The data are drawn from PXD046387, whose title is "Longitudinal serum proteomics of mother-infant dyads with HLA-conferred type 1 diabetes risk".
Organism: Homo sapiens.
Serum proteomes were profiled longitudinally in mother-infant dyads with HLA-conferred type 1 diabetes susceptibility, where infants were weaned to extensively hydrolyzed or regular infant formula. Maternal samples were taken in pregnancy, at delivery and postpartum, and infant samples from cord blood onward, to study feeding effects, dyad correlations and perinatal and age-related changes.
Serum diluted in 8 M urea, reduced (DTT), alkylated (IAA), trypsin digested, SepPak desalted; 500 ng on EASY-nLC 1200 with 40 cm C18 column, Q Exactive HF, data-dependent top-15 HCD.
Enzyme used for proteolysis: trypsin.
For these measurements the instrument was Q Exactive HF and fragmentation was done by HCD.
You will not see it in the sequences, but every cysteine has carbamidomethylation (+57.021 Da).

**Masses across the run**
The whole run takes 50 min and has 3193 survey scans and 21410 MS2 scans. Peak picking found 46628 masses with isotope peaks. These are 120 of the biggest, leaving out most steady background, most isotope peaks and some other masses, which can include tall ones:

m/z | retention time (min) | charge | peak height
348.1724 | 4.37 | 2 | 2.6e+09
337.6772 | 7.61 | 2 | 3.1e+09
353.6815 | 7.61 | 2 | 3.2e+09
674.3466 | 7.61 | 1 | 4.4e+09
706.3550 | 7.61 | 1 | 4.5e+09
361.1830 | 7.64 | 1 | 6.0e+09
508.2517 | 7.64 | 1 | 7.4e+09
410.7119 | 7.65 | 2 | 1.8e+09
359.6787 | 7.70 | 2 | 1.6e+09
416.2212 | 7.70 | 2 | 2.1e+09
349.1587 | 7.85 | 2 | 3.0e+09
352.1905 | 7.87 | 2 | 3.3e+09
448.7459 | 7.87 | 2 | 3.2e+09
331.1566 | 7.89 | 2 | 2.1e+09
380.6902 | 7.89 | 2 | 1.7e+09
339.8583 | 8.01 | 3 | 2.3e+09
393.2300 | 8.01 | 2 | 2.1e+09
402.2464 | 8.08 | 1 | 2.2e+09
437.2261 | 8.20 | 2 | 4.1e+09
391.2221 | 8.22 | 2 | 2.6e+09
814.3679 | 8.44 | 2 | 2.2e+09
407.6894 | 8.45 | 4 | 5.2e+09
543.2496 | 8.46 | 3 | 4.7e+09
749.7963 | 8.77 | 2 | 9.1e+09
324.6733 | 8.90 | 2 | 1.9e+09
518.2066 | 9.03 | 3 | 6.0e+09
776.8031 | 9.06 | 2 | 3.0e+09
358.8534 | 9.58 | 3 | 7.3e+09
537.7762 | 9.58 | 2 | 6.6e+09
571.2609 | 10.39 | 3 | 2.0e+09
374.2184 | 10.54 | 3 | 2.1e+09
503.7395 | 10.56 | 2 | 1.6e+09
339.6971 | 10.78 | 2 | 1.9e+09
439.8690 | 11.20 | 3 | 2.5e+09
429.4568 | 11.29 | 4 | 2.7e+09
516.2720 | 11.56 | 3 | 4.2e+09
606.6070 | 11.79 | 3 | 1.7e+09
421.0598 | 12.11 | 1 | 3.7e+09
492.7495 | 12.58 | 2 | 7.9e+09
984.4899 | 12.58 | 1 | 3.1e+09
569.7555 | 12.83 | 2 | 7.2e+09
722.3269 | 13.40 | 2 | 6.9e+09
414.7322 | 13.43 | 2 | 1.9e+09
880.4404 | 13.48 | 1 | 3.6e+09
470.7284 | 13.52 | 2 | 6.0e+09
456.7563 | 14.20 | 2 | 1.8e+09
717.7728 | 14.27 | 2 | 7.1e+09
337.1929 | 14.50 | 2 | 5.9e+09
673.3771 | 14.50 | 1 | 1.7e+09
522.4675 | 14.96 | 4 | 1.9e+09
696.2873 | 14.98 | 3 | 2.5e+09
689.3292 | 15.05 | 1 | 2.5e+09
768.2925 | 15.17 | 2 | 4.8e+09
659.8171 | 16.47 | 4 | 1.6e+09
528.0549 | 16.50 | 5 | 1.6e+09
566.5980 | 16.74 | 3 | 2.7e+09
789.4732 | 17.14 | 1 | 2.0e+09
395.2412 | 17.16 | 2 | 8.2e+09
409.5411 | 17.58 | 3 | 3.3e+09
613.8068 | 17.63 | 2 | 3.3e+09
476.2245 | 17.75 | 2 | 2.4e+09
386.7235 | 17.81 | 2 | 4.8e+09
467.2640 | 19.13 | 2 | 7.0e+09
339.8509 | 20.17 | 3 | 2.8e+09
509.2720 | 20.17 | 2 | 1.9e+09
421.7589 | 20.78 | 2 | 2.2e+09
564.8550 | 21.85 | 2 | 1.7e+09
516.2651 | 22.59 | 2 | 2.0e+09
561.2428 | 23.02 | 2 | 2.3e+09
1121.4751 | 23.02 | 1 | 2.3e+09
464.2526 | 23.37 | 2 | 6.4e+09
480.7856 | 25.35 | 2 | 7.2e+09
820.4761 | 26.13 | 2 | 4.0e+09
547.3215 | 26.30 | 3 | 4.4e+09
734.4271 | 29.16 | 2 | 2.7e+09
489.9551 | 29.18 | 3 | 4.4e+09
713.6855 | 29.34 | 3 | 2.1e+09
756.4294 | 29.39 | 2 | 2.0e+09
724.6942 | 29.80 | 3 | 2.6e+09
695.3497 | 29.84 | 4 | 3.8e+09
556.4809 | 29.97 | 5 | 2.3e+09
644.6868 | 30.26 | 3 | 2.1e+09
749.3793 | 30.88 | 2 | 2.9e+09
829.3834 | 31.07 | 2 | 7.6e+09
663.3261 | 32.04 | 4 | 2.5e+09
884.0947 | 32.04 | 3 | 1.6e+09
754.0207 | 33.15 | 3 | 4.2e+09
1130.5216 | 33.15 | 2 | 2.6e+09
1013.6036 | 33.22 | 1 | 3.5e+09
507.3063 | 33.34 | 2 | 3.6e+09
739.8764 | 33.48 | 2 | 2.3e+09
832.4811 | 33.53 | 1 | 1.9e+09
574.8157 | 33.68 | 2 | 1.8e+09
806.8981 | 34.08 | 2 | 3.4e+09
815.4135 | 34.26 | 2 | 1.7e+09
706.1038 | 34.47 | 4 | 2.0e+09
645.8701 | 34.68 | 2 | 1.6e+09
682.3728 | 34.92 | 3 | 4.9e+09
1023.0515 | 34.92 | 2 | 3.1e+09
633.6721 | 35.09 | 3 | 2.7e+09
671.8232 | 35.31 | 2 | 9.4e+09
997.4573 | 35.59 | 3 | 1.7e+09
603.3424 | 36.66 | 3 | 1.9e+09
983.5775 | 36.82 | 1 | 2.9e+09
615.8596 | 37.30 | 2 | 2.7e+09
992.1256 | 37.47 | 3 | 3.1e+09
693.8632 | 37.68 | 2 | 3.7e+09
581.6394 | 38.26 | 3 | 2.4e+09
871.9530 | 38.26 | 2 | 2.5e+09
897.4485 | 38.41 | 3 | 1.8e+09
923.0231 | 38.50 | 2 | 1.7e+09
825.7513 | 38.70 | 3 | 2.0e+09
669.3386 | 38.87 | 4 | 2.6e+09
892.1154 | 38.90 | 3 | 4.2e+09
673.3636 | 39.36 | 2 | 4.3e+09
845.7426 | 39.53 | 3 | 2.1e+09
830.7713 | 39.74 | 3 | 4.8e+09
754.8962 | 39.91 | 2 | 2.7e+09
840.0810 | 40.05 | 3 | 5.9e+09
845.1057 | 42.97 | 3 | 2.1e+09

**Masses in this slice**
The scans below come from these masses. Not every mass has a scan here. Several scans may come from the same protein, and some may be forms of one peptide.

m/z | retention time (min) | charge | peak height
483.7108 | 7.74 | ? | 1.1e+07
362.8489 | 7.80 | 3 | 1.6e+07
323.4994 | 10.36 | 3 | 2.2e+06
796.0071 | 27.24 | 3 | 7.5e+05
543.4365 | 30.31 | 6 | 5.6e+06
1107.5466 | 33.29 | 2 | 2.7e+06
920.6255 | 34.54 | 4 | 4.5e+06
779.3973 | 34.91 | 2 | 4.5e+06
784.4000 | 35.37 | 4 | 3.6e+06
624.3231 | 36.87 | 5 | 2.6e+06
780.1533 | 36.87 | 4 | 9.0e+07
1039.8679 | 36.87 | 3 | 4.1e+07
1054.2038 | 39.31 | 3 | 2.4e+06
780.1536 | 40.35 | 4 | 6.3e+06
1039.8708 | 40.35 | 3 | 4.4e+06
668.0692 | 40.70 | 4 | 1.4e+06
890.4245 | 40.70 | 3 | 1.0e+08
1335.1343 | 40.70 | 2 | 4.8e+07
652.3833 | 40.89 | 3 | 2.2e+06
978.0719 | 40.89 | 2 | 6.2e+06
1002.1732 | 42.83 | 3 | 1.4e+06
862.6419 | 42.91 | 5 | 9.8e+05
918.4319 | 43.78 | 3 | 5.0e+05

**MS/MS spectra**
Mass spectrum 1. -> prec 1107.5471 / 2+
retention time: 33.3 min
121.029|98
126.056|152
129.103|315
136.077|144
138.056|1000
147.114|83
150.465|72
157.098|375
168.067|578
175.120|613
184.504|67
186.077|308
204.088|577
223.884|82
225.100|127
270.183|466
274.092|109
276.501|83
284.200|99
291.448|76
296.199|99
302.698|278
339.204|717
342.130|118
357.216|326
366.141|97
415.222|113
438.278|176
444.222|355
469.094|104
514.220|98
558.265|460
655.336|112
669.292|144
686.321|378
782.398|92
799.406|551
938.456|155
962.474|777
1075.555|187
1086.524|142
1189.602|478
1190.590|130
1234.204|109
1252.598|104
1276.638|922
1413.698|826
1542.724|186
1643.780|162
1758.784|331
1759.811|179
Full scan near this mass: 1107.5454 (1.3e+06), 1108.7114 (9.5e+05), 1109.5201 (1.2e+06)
Candidates:
1. (carb)-LISVDTEHSNIYLQNGPDR (0.90)
Assignments: 175.120 [y1] | 444.222 [y4] | 558.265 [y5] | 686.321 [y6] | 799.406 [y7] | 962.474 [y8] | 1075.555 [y9] | 1189.602 [y10] | 1276.638 [y11] | 1413.698 [y12] | 1542.724 [y13] | 1643.780 [y14] | 1758.784 [y15] | 157.098 [b1] | 270.183 [b2] | 357.216 [b3] | 938.456 [b8] | 1252.598 [b11] | 669.292 [y6-17] | 339.204 [b3-18] | 438.278 [b4-18] | 129.103 [a1] | 225.100 [int. HS] | 415.222 [int. ISVD] | 136.077 [immonium Y]

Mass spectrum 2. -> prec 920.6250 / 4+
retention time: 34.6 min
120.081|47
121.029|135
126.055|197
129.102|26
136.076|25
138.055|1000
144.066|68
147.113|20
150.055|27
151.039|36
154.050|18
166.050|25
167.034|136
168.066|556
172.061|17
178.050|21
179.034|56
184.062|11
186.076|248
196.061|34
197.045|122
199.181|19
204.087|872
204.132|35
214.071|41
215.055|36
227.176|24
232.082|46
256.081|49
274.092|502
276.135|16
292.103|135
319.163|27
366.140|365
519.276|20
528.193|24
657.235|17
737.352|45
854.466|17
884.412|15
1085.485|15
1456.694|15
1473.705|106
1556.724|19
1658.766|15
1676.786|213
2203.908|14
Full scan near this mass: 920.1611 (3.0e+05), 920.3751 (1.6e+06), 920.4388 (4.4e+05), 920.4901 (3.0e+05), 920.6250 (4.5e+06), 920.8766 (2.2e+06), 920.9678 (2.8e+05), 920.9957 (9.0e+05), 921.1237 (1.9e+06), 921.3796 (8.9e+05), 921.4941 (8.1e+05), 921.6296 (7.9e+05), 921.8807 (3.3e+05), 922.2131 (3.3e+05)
Candidates:
1. GAFISN(HexNAc4Hex5NeuAc2)FSMTVDGK at M+1 (0.90)
Assignments: 147.113 [y1] | 204.132 [y2] | 319.163 [y3] | 519.276 [y5] | 884.412 [y8] | 1085.485 [y10] | 276.135 [b3] | 737.352 [b7] | 129.102 [y1-18] | 138.055 [HexNAc fragment oxonium] | 144.066 [HexNAc fragment oxonium] | 168.066 [HexNAc-2H2O oxonium] | 186.076 [HexNAc-H2O oxonium] | 204.087 [HexNAc oxonium] | 274.092 [NeuAc-H2O oxonium] | 292.103 [NeuAc oxonium] | 366.140 [HexHexNAc oxonium] | 528.193 [Hex2HexNAc oxonium] | 657.235 [HexHexNAcNeuAc oxonium] | 1473.705 [Y0] | 1676.786 [Y1] | 120.081 [immonium F]

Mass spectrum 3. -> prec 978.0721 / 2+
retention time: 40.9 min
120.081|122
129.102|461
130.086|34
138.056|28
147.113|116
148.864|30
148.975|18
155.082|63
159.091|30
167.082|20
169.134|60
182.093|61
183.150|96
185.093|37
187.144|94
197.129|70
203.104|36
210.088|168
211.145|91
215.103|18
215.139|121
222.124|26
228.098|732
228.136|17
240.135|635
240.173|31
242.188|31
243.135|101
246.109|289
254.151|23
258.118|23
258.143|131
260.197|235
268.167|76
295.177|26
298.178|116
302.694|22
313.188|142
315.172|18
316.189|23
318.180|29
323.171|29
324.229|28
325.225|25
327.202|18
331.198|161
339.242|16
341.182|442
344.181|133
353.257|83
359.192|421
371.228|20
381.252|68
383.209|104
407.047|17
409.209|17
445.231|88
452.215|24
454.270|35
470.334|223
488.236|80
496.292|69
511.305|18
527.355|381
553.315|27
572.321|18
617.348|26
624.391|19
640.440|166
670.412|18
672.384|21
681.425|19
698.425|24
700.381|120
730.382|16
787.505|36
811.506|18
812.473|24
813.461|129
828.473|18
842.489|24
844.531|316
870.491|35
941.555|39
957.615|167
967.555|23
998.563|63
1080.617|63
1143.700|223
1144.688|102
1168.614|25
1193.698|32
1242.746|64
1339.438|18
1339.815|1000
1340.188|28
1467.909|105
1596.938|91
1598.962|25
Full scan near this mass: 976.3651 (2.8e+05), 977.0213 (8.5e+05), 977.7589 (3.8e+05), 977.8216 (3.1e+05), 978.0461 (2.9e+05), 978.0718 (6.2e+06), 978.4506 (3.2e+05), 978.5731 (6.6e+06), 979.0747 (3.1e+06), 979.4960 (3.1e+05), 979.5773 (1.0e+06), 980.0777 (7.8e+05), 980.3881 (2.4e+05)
Candidates:
1. (carb)-TTIEKPVWLGFLGPIIK (0.90)
Assignments: 147.113 [y1] | 260.197 [y2] | 470.334 [y4] | 527.355 [y5] | 640.440 [y6] | 787.505 [y7] | 844.531 [y8] | 957.615 [y9] | 1143.700 [y10] | 1339.815 [y12] | 670.412 [y12^2] | 1467.909 [y13] | 246.109 [b2] | 359.192 [b3] | 488.236 [b4] | 129.102 [y1-18] | 130.086 [y1-17] | 242.188 [y2-18] | 228.098 [b2-18] | 341.182 [b3-18] | 331.198 [a3] | 155.082 [int. GP] | 169.134 [int. PV-28] | 183.150 [int. PI-28] | 187.144 [int. TI-28] | 197.129 [int. PV] | 211.145 [int. PI] | 215.139 [int. TI] | 240.135 [int. EK-18] | 243.135 [int. IE] | 258.143 [int. EK] | 268.167 [int. LGP] | 318.180 [int. LGF] | 324.229 [int. PII] | 325.225 [int. KPV] | 344.181 [int. TIE] | 371.228 [int. IEK] | 381.252 [int. LGPI] | 383.209 [int. PVW] | 496.292 [int. PVWL] | 511.305 [int. KPVW] | 553.315 [int. PVWLG] | 700.381 [int. PVWLGF] | 120.081 [immonium F] | 159.091 [immonium W]

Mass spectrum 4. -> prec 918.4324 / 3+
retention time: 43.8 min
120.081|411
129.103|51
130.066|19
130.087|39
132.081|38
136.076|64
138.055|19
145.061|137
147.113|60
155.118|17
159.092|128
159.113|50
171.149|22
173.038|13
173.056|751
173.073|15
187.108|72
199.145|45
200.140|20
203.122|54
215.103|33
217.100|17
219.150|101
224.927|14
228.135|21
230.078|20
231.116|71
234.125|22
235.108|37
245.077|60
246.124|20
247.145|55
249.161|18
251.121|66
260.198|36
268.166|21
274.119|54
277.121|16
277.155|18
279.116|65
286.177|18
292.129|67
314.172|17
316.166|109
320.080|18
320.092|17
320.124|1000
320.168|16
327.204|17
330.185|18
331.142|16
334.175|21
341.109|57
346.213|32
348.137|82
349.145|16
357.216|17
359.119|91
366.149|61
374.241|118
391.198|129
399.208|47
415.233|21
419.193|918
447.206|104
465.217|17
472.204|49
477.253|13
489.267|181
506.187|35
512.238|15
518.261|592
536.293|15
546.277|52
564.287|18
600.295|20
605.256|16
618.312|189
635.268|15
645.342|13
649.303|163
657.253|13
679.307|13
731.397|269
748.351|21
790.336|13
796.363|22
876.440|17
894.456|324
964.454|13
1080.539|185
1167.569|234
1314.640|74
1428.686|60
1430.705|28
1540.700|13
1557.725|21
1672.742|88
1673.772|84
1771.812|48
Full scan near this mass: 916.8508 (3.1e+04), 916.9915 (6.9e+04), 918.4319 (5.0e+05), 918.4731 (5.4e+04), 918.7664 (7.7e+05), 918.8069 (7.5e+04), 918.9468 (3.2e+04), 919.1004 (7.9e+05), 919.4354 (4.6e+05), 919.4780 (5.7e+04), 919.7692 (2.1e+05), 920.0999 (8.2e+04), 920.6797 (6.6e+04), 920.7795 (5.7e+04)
Candidates:
1. (carb)-EFVVMFSVVDENFSWYLEDNIK (0.90)
Assignments: 147.113 [y1] | 260.198 [y2] | 374.241 [y3] | 489.267 [y4] | 618.312 [y5] | 731.397 [y6] | 894.456 [y7] | 1080.539 [y8] | 1167.569 [y9] | 1314.640 [y10] | 1428.686 [y11] | 1557.725 [y12] | 1672.742 [y13] | 1771.812 [y14] | 173.056 [b1] | 320.124 [b2] | 419.193 [b3] | 518.261 [b4] | 649.303 [b5] | 796.363 [b6] | 1673.772 [b14] | 129.103 [y1-18] | 130.087 [y1-17] | 357.216 [y3-17] | 600.295 [y5-18] | 876.440 [y7-18] | 1540.700 [y12-17] | 964.454 [b8-18] | 145.061 [a1] | 292.129 [a2] | 391.198 [a3] | 159.113 [int. SV-28] | 171.149 [int. VV-28] | 187.108 [int. SV] | 199.145 [int. VV] | 200.140 [int. NI-28] | 203.122 [int. VM-28] | 215.103 [int. VD] | 219.150 [int. FV-28] | 228.135 [int. NI] | 230.078 [int. DN] | 231.116 [int. VM] | 235.108 [int. FS] | 245.077 [int. DE] | 246.124 [int. SW-28] | 247.145 [int. FV] | 249.161 [int. YL-28] | 251.121 [int. MF-28] | 268.166 [int. SVV-18] | 274.119 [int. SW] | 277.155 [int. YL] | 279.116 [int. MF] | 286.177 [int. SVV] | 314.172 [int. VVD] | 316.166 [int. FSV-18] | 330.185 [int. VVM] | 334.175 [int. FSV] | 341.109 [int. DEN-18] | 346.213 [int. FVV] | 348.137 [int. MFS-18] | 359.119 [int. DEN] | 366.149 [int. MFS] | 465.217 [int. VMFS] | 472.204 [int. LEDN] | 477.253 [int. FVVM] | 506.187 [int. DENF] | 120.081 [immonium F] | 136.076 [immonium Y] | 159.092 [immonium W]

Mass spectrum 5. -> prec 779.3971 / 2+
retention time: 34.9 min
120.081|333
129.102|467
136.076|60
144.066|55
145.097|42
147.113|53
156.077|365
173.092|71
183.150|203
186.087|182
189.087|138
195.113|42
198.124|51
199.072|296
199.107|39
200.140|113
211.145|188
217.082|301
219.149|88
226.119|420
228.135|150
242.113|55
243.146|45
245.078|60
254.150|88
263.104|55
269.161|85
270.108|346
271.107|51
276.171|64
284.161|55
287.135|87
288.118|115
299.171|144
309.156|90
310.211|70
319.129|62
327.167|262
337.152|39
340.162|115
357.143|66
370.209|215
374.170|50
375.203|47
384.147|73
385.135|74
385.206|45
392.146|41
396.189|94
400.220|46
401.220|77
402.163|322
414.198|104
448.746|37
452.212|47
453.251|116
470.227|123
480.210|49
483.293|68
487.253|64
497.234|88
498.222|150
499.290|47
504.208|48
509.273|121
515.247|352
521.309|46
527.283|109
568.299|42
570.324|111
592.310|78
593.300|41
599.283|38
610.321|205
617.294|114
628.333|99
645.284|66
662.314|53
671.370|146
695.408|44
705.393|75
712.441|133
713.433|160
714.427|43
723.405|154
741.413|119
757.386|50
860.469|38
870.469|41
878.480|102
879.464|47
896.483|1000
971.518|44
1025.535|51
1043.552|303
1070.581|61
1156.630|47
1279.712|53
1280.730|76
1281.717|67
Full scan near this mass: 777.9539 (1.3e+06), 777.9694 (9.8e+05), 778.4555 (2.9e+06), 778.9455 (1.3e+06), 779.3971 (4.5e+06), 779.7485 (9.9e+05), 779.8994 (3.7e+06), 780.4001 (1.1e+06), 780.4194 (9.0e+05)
Candidates:
1. DTANLFPQTSLTLH (0.99)
Assignments: 156.077 [y1] | 269.161 [y2] | 370.209 [y3] | 483.293 [y4] | 570.324 [y5] | 671.370 [y6] | 400.220 [y7^2] | 896.483 [y8] | 448.746 [y8^2] | 1043.552 [y9] | 1156.630 [y10] | 217.082 [b2] | 288.118 [b3] | 402.163 [b4] | 515.247 [b5] | 662.314 [b6] | 878.480 [y8-18] | 879.464 [y8-17] | 1025.535 [y9-18] | 199.072 [b2-18] | 270.108 [b3-18] | 384.147 [b4-18] | 385.135 [b4-17] | 497.234 [b5-18] | 498.222 [b5-17] | 645.284 [b6-17] | 189.087 [a2] | 374.170 [a4] | 487.253 [a5] | 145.097 [int. TA-28] | 173.092 [int. TA] | 186.087 [int. AN] | 198.124 [int. PQ-28] | 200.140 [int. NL-28] | 226.119 [int. PQ] | 228.135 [int. NL] | 287.135 [int. TAN] | 299.171 [int. ANL] | 309.156 [int. PQT-18] | 327.167 [int. PQT] | 375.203 [int. NLF] | 414.198 [int. PQTS] | 527.283 [int. PQTSL] | 628.333 [int. PQTSLT] | 120.081 [immonium F]

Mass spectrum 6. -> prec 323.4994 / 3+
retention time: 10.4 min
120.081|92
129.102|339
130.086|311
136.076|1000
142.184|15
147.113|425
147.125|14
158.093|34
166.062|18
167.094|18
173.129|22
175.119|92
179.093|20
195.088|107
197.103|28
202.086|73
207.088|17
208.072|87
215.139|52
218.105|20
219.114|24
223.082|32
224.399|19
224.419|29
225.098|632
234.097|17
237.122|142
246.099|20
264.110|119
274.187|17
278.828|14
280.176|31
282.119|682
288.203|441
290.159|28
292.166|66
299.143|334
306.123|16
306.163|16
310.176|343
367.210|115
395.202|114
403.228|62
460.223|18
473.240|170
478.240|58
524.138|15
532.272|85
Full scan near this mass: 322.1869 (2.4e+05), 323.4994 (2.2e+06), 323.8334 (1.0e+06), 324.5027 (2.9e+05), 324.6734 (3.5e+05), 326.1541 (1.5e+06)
Candidates:
1. SHGITYYK (0.99)
Assignments: 147.113 [y1] | 310.176 [y2] | 473.240 [y3] | 237.122 [y3^2] | 225.098 [b2] | 282.119 [b3] | 395.202 [b4] | 129.102 [y1-18] | 130.086 [y1-17] | 292.166 [y2-18] | 207.088 [b2-18] | 264.110 [b3-18] | 478.240 [b5-18] | 197.103 [a2] | 367.210 [a4] | 167.094 [int. HG-28] | 195.088 [int. HG] | 215.139 [int. IT] | 136.076 [immonium Y]

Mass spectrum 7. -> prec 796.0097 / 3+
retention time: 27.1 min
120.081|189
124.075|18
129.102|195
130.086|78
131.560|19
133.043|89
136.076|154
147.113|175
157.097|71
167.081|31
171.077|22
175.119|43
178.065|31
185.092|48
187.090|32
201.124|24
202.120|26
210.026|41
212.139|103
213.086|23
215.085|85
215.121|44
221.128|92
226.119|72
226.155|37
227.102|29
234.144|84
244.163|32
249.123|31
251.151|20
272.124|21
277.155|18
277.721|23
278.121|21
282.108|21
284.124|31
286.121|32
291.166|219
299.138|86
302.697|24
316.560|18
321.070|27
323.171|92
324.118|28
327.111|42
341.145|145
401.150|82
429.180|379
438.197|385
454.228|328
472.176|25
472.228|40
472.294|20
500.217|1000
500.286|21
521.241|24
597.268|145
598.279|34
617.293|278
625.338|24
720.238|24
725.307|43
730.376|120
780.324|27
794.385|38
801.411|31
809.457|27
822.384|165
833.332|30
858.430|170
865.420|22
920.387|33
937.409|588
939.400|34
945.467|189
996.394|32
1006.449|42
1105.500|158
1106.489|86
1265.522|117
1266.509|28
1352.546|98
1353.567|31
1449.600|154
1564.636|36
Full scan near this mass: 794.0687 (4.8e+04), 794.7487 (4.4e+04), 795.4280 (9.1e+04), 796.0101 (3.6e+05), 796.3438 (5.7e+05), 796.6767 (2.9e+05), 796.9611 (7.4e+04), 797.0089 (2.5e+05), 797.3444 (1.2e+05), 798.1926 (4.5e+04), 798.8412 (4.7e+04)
Candidates:
1. M(ox)LAD(-h2o)APPQDPSCCSGALYYGSK (0.85)
Assignments: 147.113 [y1] | 234.144 [y2] | 291.166 [y3] | 454.228 [y4] | 617.293 [y5] | 730.376 [y6] | 801.411 [y7] | 858.430 [y8] | 945.467 [y9] | 1105.500 [y10] | 1265.522 [y11] | 1352.546 [y12] | 1449.600 [y13] | 725.307 [y13^2] | 1564.636 [y14] | 429.180 [b4] | 500.217 [b5] | 597.268 [b6] | 822.384 [b8] | 937.409 [b9] | 129.102 [y1-18] | 130.086 [y1-17] | 920.387 [b9-17] | 794.385 [a8] | 157.097 [int. PS-28] | 167.081 [int. PS-18] | 185.092 [int. PS] | 213.086 [int. DP] | 226.119 [int. PQ] | 277.155 [int. LY] | 321.070 [int. CC] | 323.171 [int. PPQ] | 341.145 [int. PQD] | 438.197 [int. PPQD] | 133.043 [immonium C(cam)] | 136.076 [immonium Y]

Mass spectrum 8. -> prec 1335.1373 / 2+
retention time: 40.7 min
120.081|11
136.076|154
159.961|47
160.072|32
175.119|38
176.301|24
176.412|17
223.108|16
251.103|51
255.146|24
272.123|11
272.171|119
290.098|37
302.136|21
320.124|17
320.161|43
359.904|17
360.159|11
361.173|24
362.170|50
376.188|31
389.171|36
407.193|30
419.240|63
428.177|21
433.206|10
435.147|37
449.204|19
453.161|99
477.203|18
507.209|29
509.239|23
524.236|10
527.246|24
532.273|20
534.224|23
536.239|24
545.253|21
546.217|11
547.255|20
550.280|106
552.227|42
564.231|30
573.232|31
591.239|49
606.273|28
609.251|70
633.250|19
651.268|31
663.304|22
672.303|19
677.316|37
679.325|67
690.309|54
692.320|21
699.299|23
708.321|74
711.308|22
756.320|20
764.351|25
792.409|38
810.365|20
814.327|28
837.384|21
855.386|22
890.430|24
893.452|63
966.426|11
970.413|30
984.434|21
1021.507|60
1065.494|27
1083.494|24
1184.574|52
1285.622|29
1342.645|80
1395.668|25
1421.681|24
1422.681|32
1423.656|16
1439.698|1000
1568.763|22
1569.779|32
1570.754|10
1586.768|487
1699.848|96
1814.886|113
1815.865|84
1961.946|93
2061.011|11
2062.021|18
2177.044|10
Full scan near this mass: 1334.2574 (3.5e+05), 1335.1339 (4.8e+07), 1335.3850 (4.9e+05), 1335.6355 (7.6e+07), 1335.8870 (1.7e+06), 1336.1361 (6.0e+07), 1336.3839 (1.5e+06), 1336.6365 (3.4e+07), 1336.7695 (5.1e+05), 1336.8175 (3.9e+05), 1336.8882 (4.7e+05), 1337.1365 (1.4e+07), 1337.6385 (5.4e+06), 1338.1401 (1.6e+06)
Candidates:
1. GVYSSDVFDIFPGTYQTLEMFPR (0.99)
Assignments: 175.119 [y1] | 272.171 [y2] | 419.240 [y3] | 550.280 [y4] | 679.325 [y5] | 792.409 [y6] | 893.452 [y7] | 1021.507 [y8] | 1184.574 [y9] | 1285.622 [y10] | 1342.645 [y11] | 1439.698 [y12] | 1586.768 [y13] | 1699.848 [y14] | 1814.886 [y15] | 1961.946 [y16] | 2061.011 [y17] | 320.161 [b3] | 407.193 [b4] | 609.251 [b6] | 708.321 [b7] | 855.386 [b8] | 970.413 [b9] | 1083.494 [b10] | 255.146 [y2-17] | 532.273 [y4-18] | 1421.681 [y12-18] | 1422.681 [y12-17] | 1568.763 [y13-18] | 591.239 [b6-18] | 690.309 [b7-18] | 837.384 [b8-18] | 1065.494 [b10-18] | 223.108 [int. YS-28] | 251.103 [int. YS] | 290.098 [int. SSD] | 302.136 [int. SDV] | 362.170 [int. DVF] | 376.188 [int. FDI] | 449.204 [int. SDVF] | 453.161 [int. YSSD] | 120.081 [immonium F] | 136.076 [immonium Y] | 1569.779 [y13-18+i] | 2062.021 [y17+i]

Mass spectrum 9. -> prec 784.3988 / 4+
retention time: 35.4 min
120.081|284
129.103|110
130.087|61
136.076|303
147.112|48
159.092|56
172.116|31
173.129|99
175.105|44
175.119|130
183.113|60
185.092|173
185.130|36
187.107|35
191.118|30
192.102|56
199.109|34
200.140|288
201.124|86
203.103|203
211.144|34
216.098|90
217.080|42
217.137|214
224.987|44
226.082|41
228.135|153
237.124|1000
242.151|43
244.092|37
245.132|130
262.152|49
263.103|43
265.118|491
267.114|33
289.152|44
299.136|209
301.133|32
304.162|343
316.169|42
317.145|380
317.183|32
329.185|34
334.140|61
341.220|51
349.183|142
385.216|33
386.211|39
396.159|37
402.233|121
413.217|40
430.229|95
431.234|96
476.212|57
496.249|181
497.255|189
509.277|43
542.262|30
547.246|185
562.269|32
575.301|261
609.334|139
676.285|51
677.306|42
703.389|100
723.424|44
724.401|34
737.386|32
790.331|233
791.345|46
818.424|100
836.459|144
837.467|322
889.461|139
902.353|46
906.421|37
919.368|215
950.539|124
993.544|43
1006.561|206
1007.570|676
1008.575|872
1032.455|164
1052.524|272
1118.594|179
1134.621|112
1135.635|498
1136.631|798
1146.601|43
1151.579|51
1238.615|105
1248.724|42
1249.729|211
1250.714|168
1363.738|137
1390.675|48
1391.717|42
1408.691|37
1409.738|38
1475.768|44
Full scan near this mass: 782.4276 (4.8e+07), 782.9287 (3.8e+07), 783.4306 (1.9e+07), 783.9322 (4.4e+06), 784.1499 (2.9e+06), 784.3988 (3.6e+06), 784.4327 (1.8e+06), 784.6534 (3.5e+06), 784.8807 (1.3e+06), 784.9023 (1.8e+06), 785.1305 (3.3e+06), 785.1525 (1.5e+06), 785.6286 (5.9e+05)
Candidates:
1. SILQ(deam)M(ox)SLDHHIVTPLTSLVIENEAGDER (0.70)
2. SILQM(ox)SLDHHIVTPLTSLVIENEAGDER at M+1 (0.10)
The 1 Da shift has two readings: isotope or deamidation.
Assignments for the first candidate: 175.119 [y1] | 304.162 [y2] | 476.212 [y4] | 547.246 [y5] | 676.285 [y6] | 790.331 [y7] | 919.368 [y8] | 1032.455 [y9] | 201.124 [b2] | 677.306 [b6] | 1391.717 [b12] | 265.118 [y5-18^2] | 902.353 [y8-17] | 183.113 [b2-18] | 173.129 [a2]

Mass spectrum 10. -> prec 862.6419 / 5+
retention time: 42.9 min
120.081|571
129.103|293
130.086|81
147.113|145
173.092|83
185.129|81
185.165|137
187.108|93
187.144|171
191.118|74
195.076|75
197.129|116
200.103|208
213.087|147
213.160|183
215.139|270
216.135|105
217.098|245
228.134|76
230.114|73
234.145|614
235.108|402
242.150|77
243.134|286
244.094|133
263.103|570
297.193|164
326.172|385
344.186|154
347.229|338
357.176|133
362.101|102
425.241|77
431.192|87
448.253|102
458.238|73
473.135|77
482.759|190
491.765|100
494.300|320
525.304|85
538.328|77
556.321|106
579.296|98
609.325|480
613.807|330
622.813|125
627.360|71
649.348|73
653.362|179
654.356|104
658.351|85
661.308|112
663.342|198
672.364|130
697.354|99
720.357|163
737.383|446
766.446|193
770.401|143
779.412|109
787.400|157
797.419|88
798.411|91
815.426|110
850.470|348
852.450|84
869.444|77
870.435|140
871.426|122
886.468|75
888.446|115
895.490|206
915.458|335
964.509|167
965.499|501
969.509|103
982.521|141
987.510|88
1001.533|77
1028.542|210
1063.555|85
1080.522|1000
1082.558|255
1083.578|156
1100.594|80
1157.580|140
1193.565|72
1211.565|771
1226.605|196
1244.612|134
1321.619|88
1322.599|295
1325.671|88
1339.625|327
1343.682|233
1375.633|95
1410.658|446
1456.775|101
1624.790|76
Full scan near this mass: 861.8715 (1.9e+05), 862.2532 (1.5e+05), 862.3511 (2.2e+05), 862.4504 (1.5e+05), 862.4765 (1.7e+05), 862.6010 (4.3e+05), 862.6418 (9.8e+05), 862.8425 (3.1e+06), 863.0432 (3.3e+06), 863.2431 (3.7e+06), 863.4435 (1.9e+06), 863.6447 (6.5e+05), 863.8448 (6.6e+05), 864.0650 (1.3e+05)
Candidates:
1. FDPAKLDQIESVITATSANTQLVLETLAQMDDLQDFLSK (0.99)
Assignments: 147.113 [y1] | 234.145 [y2] | 347.229 [y3] | 494.300 [y4] | 609.325 [y5] | 737.383 [y6] | 850.470 [y7] | 965.499 [y8] | 1080.522 [y9] | 1211.565 [y10] | 1339.625 [y11] | 1410.658 [y12] | 1624.790 [y14] | 263.103 [b2] | 431.192 [b4] | 787.400 [b7] | 915.458 [b8] | 458.238 [b8^2] | 1028.542 [b9] | 1157.580 [b10] | 579.296 [b10^2] | 1244.612 [b11] | 622.813 [b11^2] | 1343.682 [b12] | 1456.775 [b13] | 779.412 [b14^2] | 129.103 [y1-18] | 130.086 [y1-17] | 216.135 [y2-18] | 720.357 [y6-17] | 1321.619 [y11-18] | 1322.599 [y11-17] | 661.308 [y11-18^2] | 654.356 [b6-18] | 1226.605 [b11-18] | 613.807 [b11-18^2] | 1325.671 [b12-18] | 663.342 [b12-18^2] | 770.401 [b14-18^2] | 235.108 [a2] | 173.092 [int. TA] | 185.129 [int. LA] | 185.165 [int. VI-28] | 187.108 [int. SV] | 187.144 [int. IT-28] | 197.129 [int. IT-18] | 200.103 [int. AQ] | 213.087 [int. DP] | 213.160 [int. VI] | 215.139 [int. IT] | 230.114 [int. TQ] | 242.150 [int. QI] | 243.134 [int. IE] | 244.094 [int. DQ] | 297.193 [int. PAK] | 357.176 [int. LDQ] | 362.101 [int. MDD] | 525.304 [int. PAKLD] | 653.362 [int. PAKLDQ] | 120.081 [immonium F]

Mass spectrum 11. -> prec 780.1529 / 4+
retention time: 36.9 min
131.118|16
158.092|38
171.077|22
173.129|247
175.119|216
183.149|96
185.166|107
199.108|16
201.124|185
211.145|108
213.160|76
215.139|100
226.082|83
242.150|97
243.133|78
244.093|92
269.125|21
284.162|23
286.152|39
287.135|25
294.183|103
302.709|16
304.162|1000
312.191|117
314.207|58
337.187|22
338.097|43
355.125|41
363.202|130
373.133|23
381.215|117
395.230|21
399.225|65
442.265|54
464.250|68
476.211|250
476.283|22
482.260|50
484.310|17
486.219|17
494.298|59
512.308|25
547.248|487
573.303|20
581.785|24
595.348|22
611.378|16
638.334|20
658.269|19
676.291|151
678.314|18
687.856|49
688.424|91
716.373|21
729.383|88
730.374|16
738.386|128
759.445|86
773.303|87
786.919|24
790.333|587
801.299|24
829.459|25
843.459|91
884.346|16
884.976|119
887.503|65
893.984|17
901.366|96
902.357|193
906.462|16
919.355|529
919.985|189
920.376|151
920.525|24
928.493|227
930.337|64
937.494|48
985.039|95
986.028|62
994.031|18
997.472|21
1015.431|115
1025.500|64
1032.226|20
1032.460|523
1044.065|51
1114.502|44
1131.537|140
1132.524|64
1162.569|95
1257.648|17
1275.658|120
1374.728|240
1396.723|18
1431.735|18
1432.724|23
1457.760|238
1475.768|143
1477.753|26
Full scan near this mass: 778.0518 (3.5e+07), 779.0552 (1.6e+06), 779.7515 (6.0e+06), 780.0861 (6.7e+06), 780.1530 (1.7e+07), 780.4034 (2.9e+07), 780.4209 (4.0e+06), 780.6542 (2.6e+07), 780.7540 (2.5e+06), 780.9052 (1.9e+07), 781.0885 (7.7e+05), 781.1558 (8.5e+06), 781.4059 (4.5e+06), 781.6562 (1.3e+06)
Candidates:
1. SILQMSLDHHIVTPLTSLVIENEAGDER (0.99)
Assignments: 175.119 [y1] | 304.162 [y2] | 476.211 [y4] | 547.248 [y5] | 676.291 [y6] | 790.333 [y7] | 1032.460 [y9] | 1131.537 [y10] | 201.124 [b2] | 314.207 [b3] | 442.265 [b4] | 573.303 [b5] | 1025.500 [b9] | 1162.569 [b10] | 581.785 [b10^2] | 1275.658 [b11] | 638.334 [b11^2] | 1374.728 [b12] | 687.856 [b12^2] | 1475.768 [b13] | 738.386 [b13^2] | 786.919 [b14^2] | 843.459 [b15^2] | 893.984 [b16^2] | 937.494 [b17^2] | 994.031 [b18^2] | 158.092 [y1-17] | 286.152 [y2-18] | 287.135 [y2-17] | 658.269 [y6-18] | 773.303 [y7-17] | 901.366 [y8-18] | 902.357 [y8-17] | 1015.431 [y9-17] | 1114.502 [y10-17] | 1257.648 [b11-18] | 1457.760 [b13-18] | 729.383 [b13-18^2] | 884.976 [b16-18^2] | 928.493 [b17-18^2] | 985.039 [b18-18^2] | 173.129 [a2] | 183.149 [int. PL-28] | 185.166 [int. IV-28] | 199.108 [int. TP] | 211.145 [int. PL] | 213.160 [int. IV] | 215.139 [int. LT] | 226.082 [int. EN-18] | 242.150 [int. LQ] | 243.133 [int. IE] | 244.093 [int. EN] | 294.183 [int. TPL-18] | 312.191 [int. TPL] | 355.125 [int. ENE-18] | 373.133 [int. ENE] | 399.225 [int. PLTS] | 486.219 [int. IENE] | 512.308 [int. PLTSL] | 611.378 [int. PLTSLV]

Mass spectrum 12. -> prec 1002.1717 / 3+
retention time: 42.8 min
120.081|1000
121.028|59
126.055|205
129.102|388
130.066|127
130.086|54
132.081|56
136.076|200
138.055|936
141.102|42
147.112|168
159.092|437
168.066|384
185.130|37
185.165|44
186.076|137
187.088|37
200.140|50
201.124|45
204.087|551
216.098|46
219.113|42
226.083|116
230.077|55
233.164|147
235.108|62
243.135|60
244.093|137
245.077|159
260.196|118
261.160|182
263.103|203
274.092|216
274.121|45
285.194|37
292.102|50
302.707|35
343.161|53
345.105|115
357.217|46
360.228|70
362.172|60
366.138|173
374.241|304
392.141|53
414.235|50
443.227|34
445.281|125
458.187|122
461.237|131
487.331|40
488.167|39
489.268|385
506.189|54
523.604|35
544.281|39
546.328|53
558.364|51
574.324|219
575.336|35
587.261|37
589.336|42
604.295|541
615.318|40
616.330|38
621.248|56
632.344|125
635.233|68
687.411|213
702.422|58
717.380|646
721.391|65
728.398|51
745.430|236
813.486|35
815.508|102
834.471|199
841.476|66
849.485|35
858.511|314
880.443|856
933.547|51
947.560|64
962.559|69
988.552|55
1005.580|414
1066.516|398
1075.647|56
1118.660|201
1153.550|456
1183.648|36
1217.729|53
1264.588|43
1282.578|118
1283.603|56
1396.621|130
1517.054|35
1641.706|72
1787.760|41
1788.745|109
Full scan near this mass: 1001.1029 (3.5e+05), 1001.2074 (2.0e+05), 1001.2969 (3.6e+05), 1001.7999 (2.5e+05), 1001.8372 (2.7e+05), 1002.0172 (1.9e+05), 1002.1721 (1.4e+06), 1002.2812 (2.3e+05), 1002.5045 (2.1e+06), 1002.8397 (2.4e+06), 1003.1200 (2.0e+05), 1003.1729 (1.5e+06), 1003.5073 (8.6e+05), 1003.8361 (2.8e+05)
Candidates:
1. K(carb)LEFALLFLVFDENESWYLDDNIK (0.55)
2. (carb)-KLEFALLFLVFDENESWYLDDNIK (0.20)
The peaks do not settle the modification site.
Assignments for the first candidate: 147.112 [y1] | 260.196 [y2] | 374.241 [y3] | 489.268 [y4] | 604.295 [y5] | 717.380 [y6] | 880.443 [y7] | 1066.516 [y8] | 1153.550 [y9] | 1282.578 [y10] | 1396.621 [y11] | 1787.760 [y14] | 285.194 [b2] | 414.235 [b3] | 632.344 [b5] | 745.430 [b6] | 858.511 [b7] | 1005.580 [b8] | 1118.660 [b9] | 1217.729 [b10] | 129.102 [y1-18] | 130.086 [y1-17] | 357.217 [y3-17] | 587.261 [y5-17] | 1264.588 [y10-18] | 544.281 [b4-17] | 615.318 [b5-17] | 728.398 [b6-17] | 841.476 [b7-17] | 988.552 [b8-17] | 185.130 [int. AL] | 216.098 [int. EN-28] | 219.113 [int. FA] | 226.083 [int. EN-18] | 230.077 [int. DN] | 233.164 [int. LF-28] | 235.108 [int. FD-28] | 243.135 [int. LE] | 244.093 [int. EN] | 245.077 [int. DE] | 261.160 [int. LF] | 263.103 [int. FD] | 274.121 [int. SW] | 343.161 [int. DNI] | 345.105 [int. DDN] | 360.228 [int. FLV] | 362.172 [int. VFD] | 445.281 [int. FALL] | 458.187 [int. LDDN] | 461.237 [int. LEFA] | 487.331 [int. LLFL] | 488.167 [int. DENE] | 506.189 [int. FDEN] | 120.081 [immonium F] | 136.076 [immonium Y] | 159.092 [immonium W]

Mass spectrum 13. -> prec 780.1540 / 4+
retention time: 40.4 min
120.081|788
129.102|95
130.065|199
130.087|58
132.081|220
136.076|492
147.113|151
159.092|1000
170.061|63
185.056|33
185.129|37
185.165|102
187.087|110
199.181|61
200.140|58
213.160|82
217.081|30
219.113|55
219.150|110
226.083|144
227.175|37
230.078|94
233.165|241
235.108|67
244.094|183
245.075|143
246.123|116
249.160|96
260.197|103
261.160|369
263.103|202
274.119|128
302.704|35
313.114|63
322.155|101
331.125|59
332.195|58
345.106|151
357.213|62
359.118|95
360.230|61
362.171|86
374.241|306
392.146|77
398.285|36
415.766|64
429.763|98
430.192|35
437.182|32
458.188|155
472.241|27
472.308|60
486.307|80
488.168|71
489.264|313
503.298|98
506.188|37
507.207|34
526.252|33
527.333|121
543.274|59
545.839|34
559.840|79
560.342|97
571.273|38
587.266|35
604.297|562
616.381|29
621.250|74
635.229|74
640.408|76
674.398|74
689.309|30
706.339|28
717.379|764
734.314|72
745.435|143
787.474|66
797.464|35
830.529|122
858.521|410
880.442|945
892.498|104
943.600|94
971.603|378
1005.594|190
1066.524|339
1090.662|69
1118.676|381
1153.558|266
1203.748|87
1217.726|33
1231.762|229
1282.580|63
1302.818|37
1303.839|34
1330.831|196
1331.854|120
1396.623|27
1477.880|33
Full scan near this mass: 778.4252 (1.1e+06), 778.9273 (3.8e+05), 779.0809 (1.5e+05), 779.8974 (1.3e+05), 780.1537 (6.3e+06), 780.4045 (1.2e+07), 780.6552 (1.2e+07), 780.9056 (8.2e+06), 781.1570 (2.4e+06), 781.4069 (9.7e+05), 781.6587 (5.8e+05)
Candidates:
1. RKLEFALLFLVFDENESWYLDDNIK (0.99)
Assignments: 147.113 [y1] | 260.197 [y2] | 374.241 [y3] | 489.264 [y4] | 604.297 [y5] | 717.379 [y6] | 880.442 [y7] | 1066.524 [y8] | 1153.558 [y9] | 1282.580 [y10] | 1396.623 [y11] | 398.285 [b3] | 527.333 [b4] | 674.398 [b5] | 745.435 [b6] | 858.521 [b7] | 429.763 [b7^2] | 971.603 [b8] | 486.307 [b8^2] | 1118.676 [b9] | 559.840 [b9^2] | 1231.762 [b10] | 616.381 [b10^2] | 1330.831 [b11] | 1477.880 [b12] | 129.102 [y1-18] | 130.087 [y1-17] | 357.213 [y3-17] | 472.241 [y4-17] | 587.266 [y5-17] | 830.529 [a7] | 185.129 [int. AL] | 185.165 [int. LV-28] | 199.181 [int. LL-28] | 213.160 [int. LV] | 217.081 [int. ES] | 219.113 [int. FA] | 226.083 [int. EN-18] | 227.175 [int. LL] | 230.078 [int. DN] | 233.165 [int. LF-28] | 235.108 [int. FD-28] | 244.094 [int. EN] | 245.075 [int. DE] | 246.123 [int. SW-28] | 261.160 [int. LF] | 263.103 [int. FD] | 274.119 [int. SW] | 313.114 [int. NES-18] | 331.125 [int. NES] | 332.195 [int. FAL] | 345.106 [int. DDN] | 359.118 [int. DEN] | 360.230 [int. FLV] | 362.171 [int. VFD] | 392.146 [int. FDE] | 437.182 [int. SWY] | 458.188 [int. LDDN] | 506.188 [int. FDEN] | 507.207 [int. YLDD] | 120.081 [immonium F] | 136.076 [immonium Y] | 159.092 [immonium W] | 560.342 [b9^2+i]

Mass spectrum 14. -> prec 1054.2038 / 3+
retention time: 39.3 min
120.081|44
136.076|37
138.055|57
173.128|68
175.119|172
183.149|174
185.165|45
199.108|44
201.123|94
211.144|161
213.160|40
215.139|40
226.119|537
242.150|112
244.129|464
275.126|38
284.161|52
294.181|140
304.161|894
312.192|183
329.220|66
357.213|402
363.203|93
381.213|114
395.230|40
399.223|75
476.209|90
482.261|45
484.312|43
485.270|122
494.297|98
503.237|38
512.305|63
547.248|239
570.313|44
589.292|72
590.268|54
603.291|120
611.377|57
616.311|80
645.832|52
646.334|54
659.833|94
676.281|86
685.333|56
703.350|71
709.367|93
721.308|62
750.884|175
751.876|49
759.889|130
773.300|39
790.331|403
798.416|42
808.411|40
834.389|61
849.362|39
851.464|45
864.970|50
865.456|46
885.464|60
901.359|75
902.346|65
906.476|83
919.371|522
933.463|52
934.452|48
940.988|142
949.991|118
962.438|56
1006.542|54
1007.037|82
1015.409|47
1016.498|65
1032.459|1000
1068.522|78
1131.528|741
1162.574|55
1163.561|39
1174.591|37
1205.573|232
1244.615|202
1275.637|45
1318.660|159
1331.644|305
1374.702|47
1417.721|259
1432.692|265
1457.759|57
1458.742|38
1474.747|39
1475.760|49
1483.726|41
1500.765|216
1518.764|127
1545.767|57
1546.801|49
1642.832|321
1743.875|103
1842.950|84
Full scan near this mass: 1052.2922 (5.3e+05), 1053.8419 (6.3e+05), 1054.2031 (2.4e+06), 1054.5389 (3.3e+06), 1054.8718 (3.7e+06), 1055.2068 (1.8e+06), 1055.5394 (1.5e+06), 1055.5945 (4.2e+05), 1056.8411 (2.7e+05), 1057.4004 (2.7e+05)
Compared with scan 11, the neutral mass is about 43.01 Da heavier. The peaks in common include that scan's y1, y2, y4, y5, y7, y9 and y10. Shifted by that mass: that scan's b2 to 244.129, b3 to 357.213, b4 to 485.270, b5 to 616.311, b9 to 1068.522.
Candidates:
1. (carb)-SILQMSLDHHIVTPLTSLVIENEAGDER (0.90)
Assignments: 175.119 [y1] | 304.161 [y2] | 476.209 [y4] | 547.248 [y5] | 790.331 [y7] | 919.371 [y8] | 1032.459 [y9] | 1131.528 [y10] | 1244.615 [y11] | 1331.644 [y12] | 1432.692 [y13] | 1545.767 [y14] | 1642.832 [y15] | 1743.875 [y16] | 1842.950 [y17] | 244.129 [b2] | 357.213 [b3] | 485.270 [b4] | 616.311 [b5] | 703.350 [b6] | 1068.522 [b9] | 1205.573 [b10] | 603.291 [b10^2] | 1318.660 [b11] | 659.833 [b11^2] | 1417.721 [b12] | 709.367 [b12^2] | 1518.764 [b13] | 759.889 [b13^2] | 808.411 [b14^2] | 773.300 [y7-17] | 901.359 [y8-18] | 902.346 [y8-17] | 226.119 [b2-18] | 685.333 [b6-18] | 798.416 [b7-18] | 1500.765 [b13-18] | 750.884 [b13-18^2] | 906.476 [b16-18^2] | 949.991 [b17-18^2] | 1006.542 [b18-18^2] | 1007.037 [b18-17^2] | 329.220 [a3] | 173.128 [int. SL-28] | 183.149 [int. PL-28] | 185.165 [int. IV-28] | 199.108 [int. TP] | 201.123 [int. SL] | 211.144 [int. PL] | 213.160 [int. IV] | 215.139 [int. LT] | 242.150 [int. LQ] | 275.126 [int. HH] | 294.181 [int. TPL-18] | 312.192 [int. TPL] | 399.223 [int. PLTS] | 503.237 [int. LDHH] | 512.305 [int. PLTSL] | 611.377 [int. PLTSLV]

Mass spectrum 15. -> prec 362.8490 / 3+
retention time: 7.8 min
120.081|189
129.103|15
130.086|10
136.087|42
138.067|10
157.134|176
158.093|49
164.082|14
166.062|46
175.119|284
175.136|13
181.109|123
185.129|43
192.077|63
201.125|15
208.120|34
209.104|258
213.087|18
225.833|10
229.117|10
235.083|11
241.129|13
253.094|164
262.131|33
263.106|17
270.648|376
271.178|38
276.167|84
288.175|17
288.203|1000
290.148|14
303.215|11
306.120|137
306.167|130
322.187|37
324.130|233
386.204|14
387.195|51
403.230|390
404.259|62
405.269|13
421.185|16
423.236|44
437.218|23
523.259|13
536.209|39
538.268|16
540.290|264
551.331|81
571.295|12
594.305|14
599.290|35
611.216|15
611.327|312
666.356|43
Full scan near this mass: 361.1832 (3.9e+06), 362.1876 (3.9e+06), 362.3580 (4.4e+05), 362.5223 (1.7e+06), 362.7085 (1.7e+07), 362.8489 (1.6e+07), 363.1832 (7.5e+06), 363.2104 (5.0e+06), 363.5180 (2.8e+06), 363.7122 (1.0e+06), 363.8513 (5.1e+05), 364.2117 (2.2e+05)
Candidates:
1. HADPDFTRK (0.99)
Assignments: 303.215 [y2] | 404.259 [y3] | 551.331 [y4] | 276.167 [y4^2] | 666.356 [y5] | 209.104 [b2] | 324.130 [b3] | 421.185 [b4] | 536.209 [b5] | 129.103 [y1-18] | 130.086 [y1-17] | 306.120 [b3-18] | 181.109 [a2] | 120.081 [immonium F]

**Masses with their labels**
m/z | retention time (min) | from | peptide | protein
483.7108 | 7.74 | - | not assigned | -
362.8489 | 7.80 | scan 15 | HADPDFTRK | ITIH2
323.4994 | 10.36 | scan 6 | SHGITYYK | CP
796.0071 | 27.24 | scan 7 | M(ox)LAD(-h2o)APPQDPSCCSGALYYGSK | ITIH2
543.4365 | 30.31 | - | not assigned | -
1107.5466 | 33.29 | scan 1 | (carb)-LISVDTEHSNIYLQNGPDR | CP
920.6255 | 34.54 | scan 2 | GAFISN(HexNAc4Hex5NeuAc2)FSMTVDGK at M+1 | ITIH2
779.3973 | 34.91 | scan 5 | DTANLFPQTSLTLH | CP
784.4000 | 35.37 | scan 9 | SILQ(deam)M(ox)SLDHHIVTPLTSLVIENEAGDER (uncertain) | ITIH2, if the peptide is right
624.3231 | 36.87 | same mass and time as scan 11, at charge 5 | SILQMSLDHHIVTPLTSLVIENEAGDER | ITIH2
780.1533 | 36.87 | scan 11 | SILQMSLDHHIVTPLTSLVIENEAGDER | ITIH2
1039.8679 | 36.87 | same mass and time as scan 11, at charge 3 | SILQMSLDHHIVTPLTSLVIENEAGDER | ITIH2
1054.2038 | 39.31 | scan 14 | (carb)-SILQMSLDHHIVTPLTSLVIENEAGDER | ITIH2
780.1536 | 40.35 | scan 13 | RKLEFALLFLVFDENESWYLDDNIK | CP
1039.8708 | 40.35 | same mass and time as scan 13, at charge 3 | RKLEFALLFLVFDENESWYLDDNIK | CP
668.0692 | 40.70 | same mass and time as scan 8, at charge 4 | GVYSSDVFDIFPGTYQTLEMFPR | CP
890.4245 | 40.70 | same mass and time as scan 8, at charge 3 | GVYSSDVFDIFPGTYQTLEMFPR | CP
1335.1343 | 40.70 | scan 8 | GVYSSDVFDIFPGTYQTLEMFPR | CP
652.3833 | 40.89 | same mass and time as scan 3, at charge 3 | (carb)-TTIEKPVWLGFLGPIIK | CP
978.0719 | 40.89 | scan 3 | (carb)-TTIEKPVWLGFLGPIIK | CP
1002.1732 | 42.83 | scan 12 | K(carb)LEFALLFLVFDENESWYLDDNIK (uncertain) | CP, if the peptide is right
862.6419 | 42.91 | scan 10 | FDPAKLDQIESVITATSANTQLVLETLAQMDDLQDFLSK | ITIH2
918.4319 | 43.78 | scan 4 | (carb)-EFVVMFSVVDENFSWYLEDNIK | CP

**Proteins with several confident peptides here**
- Scans 1, 3, 4, 5, 6, 8 and 13: 7 peptides of Ceruloplasmin (CP, P00450). These scans cover residues 44-62, 82-98, 121-128, 216-237, 673-686, 912-936 and 1009-1031 of its 1065 residues. Scan 12 may belong here too.
- Scans 2, 7, 10, 11, 14 and 15: 5 peptides of Inter-alpha-trypsin inhibitor heavy chain H2 (ITIH2, P19823). These scans cover residues 113-126, 533-571, 574-582 and 611-660 of its 946 residues. Scan 9 may belong here too.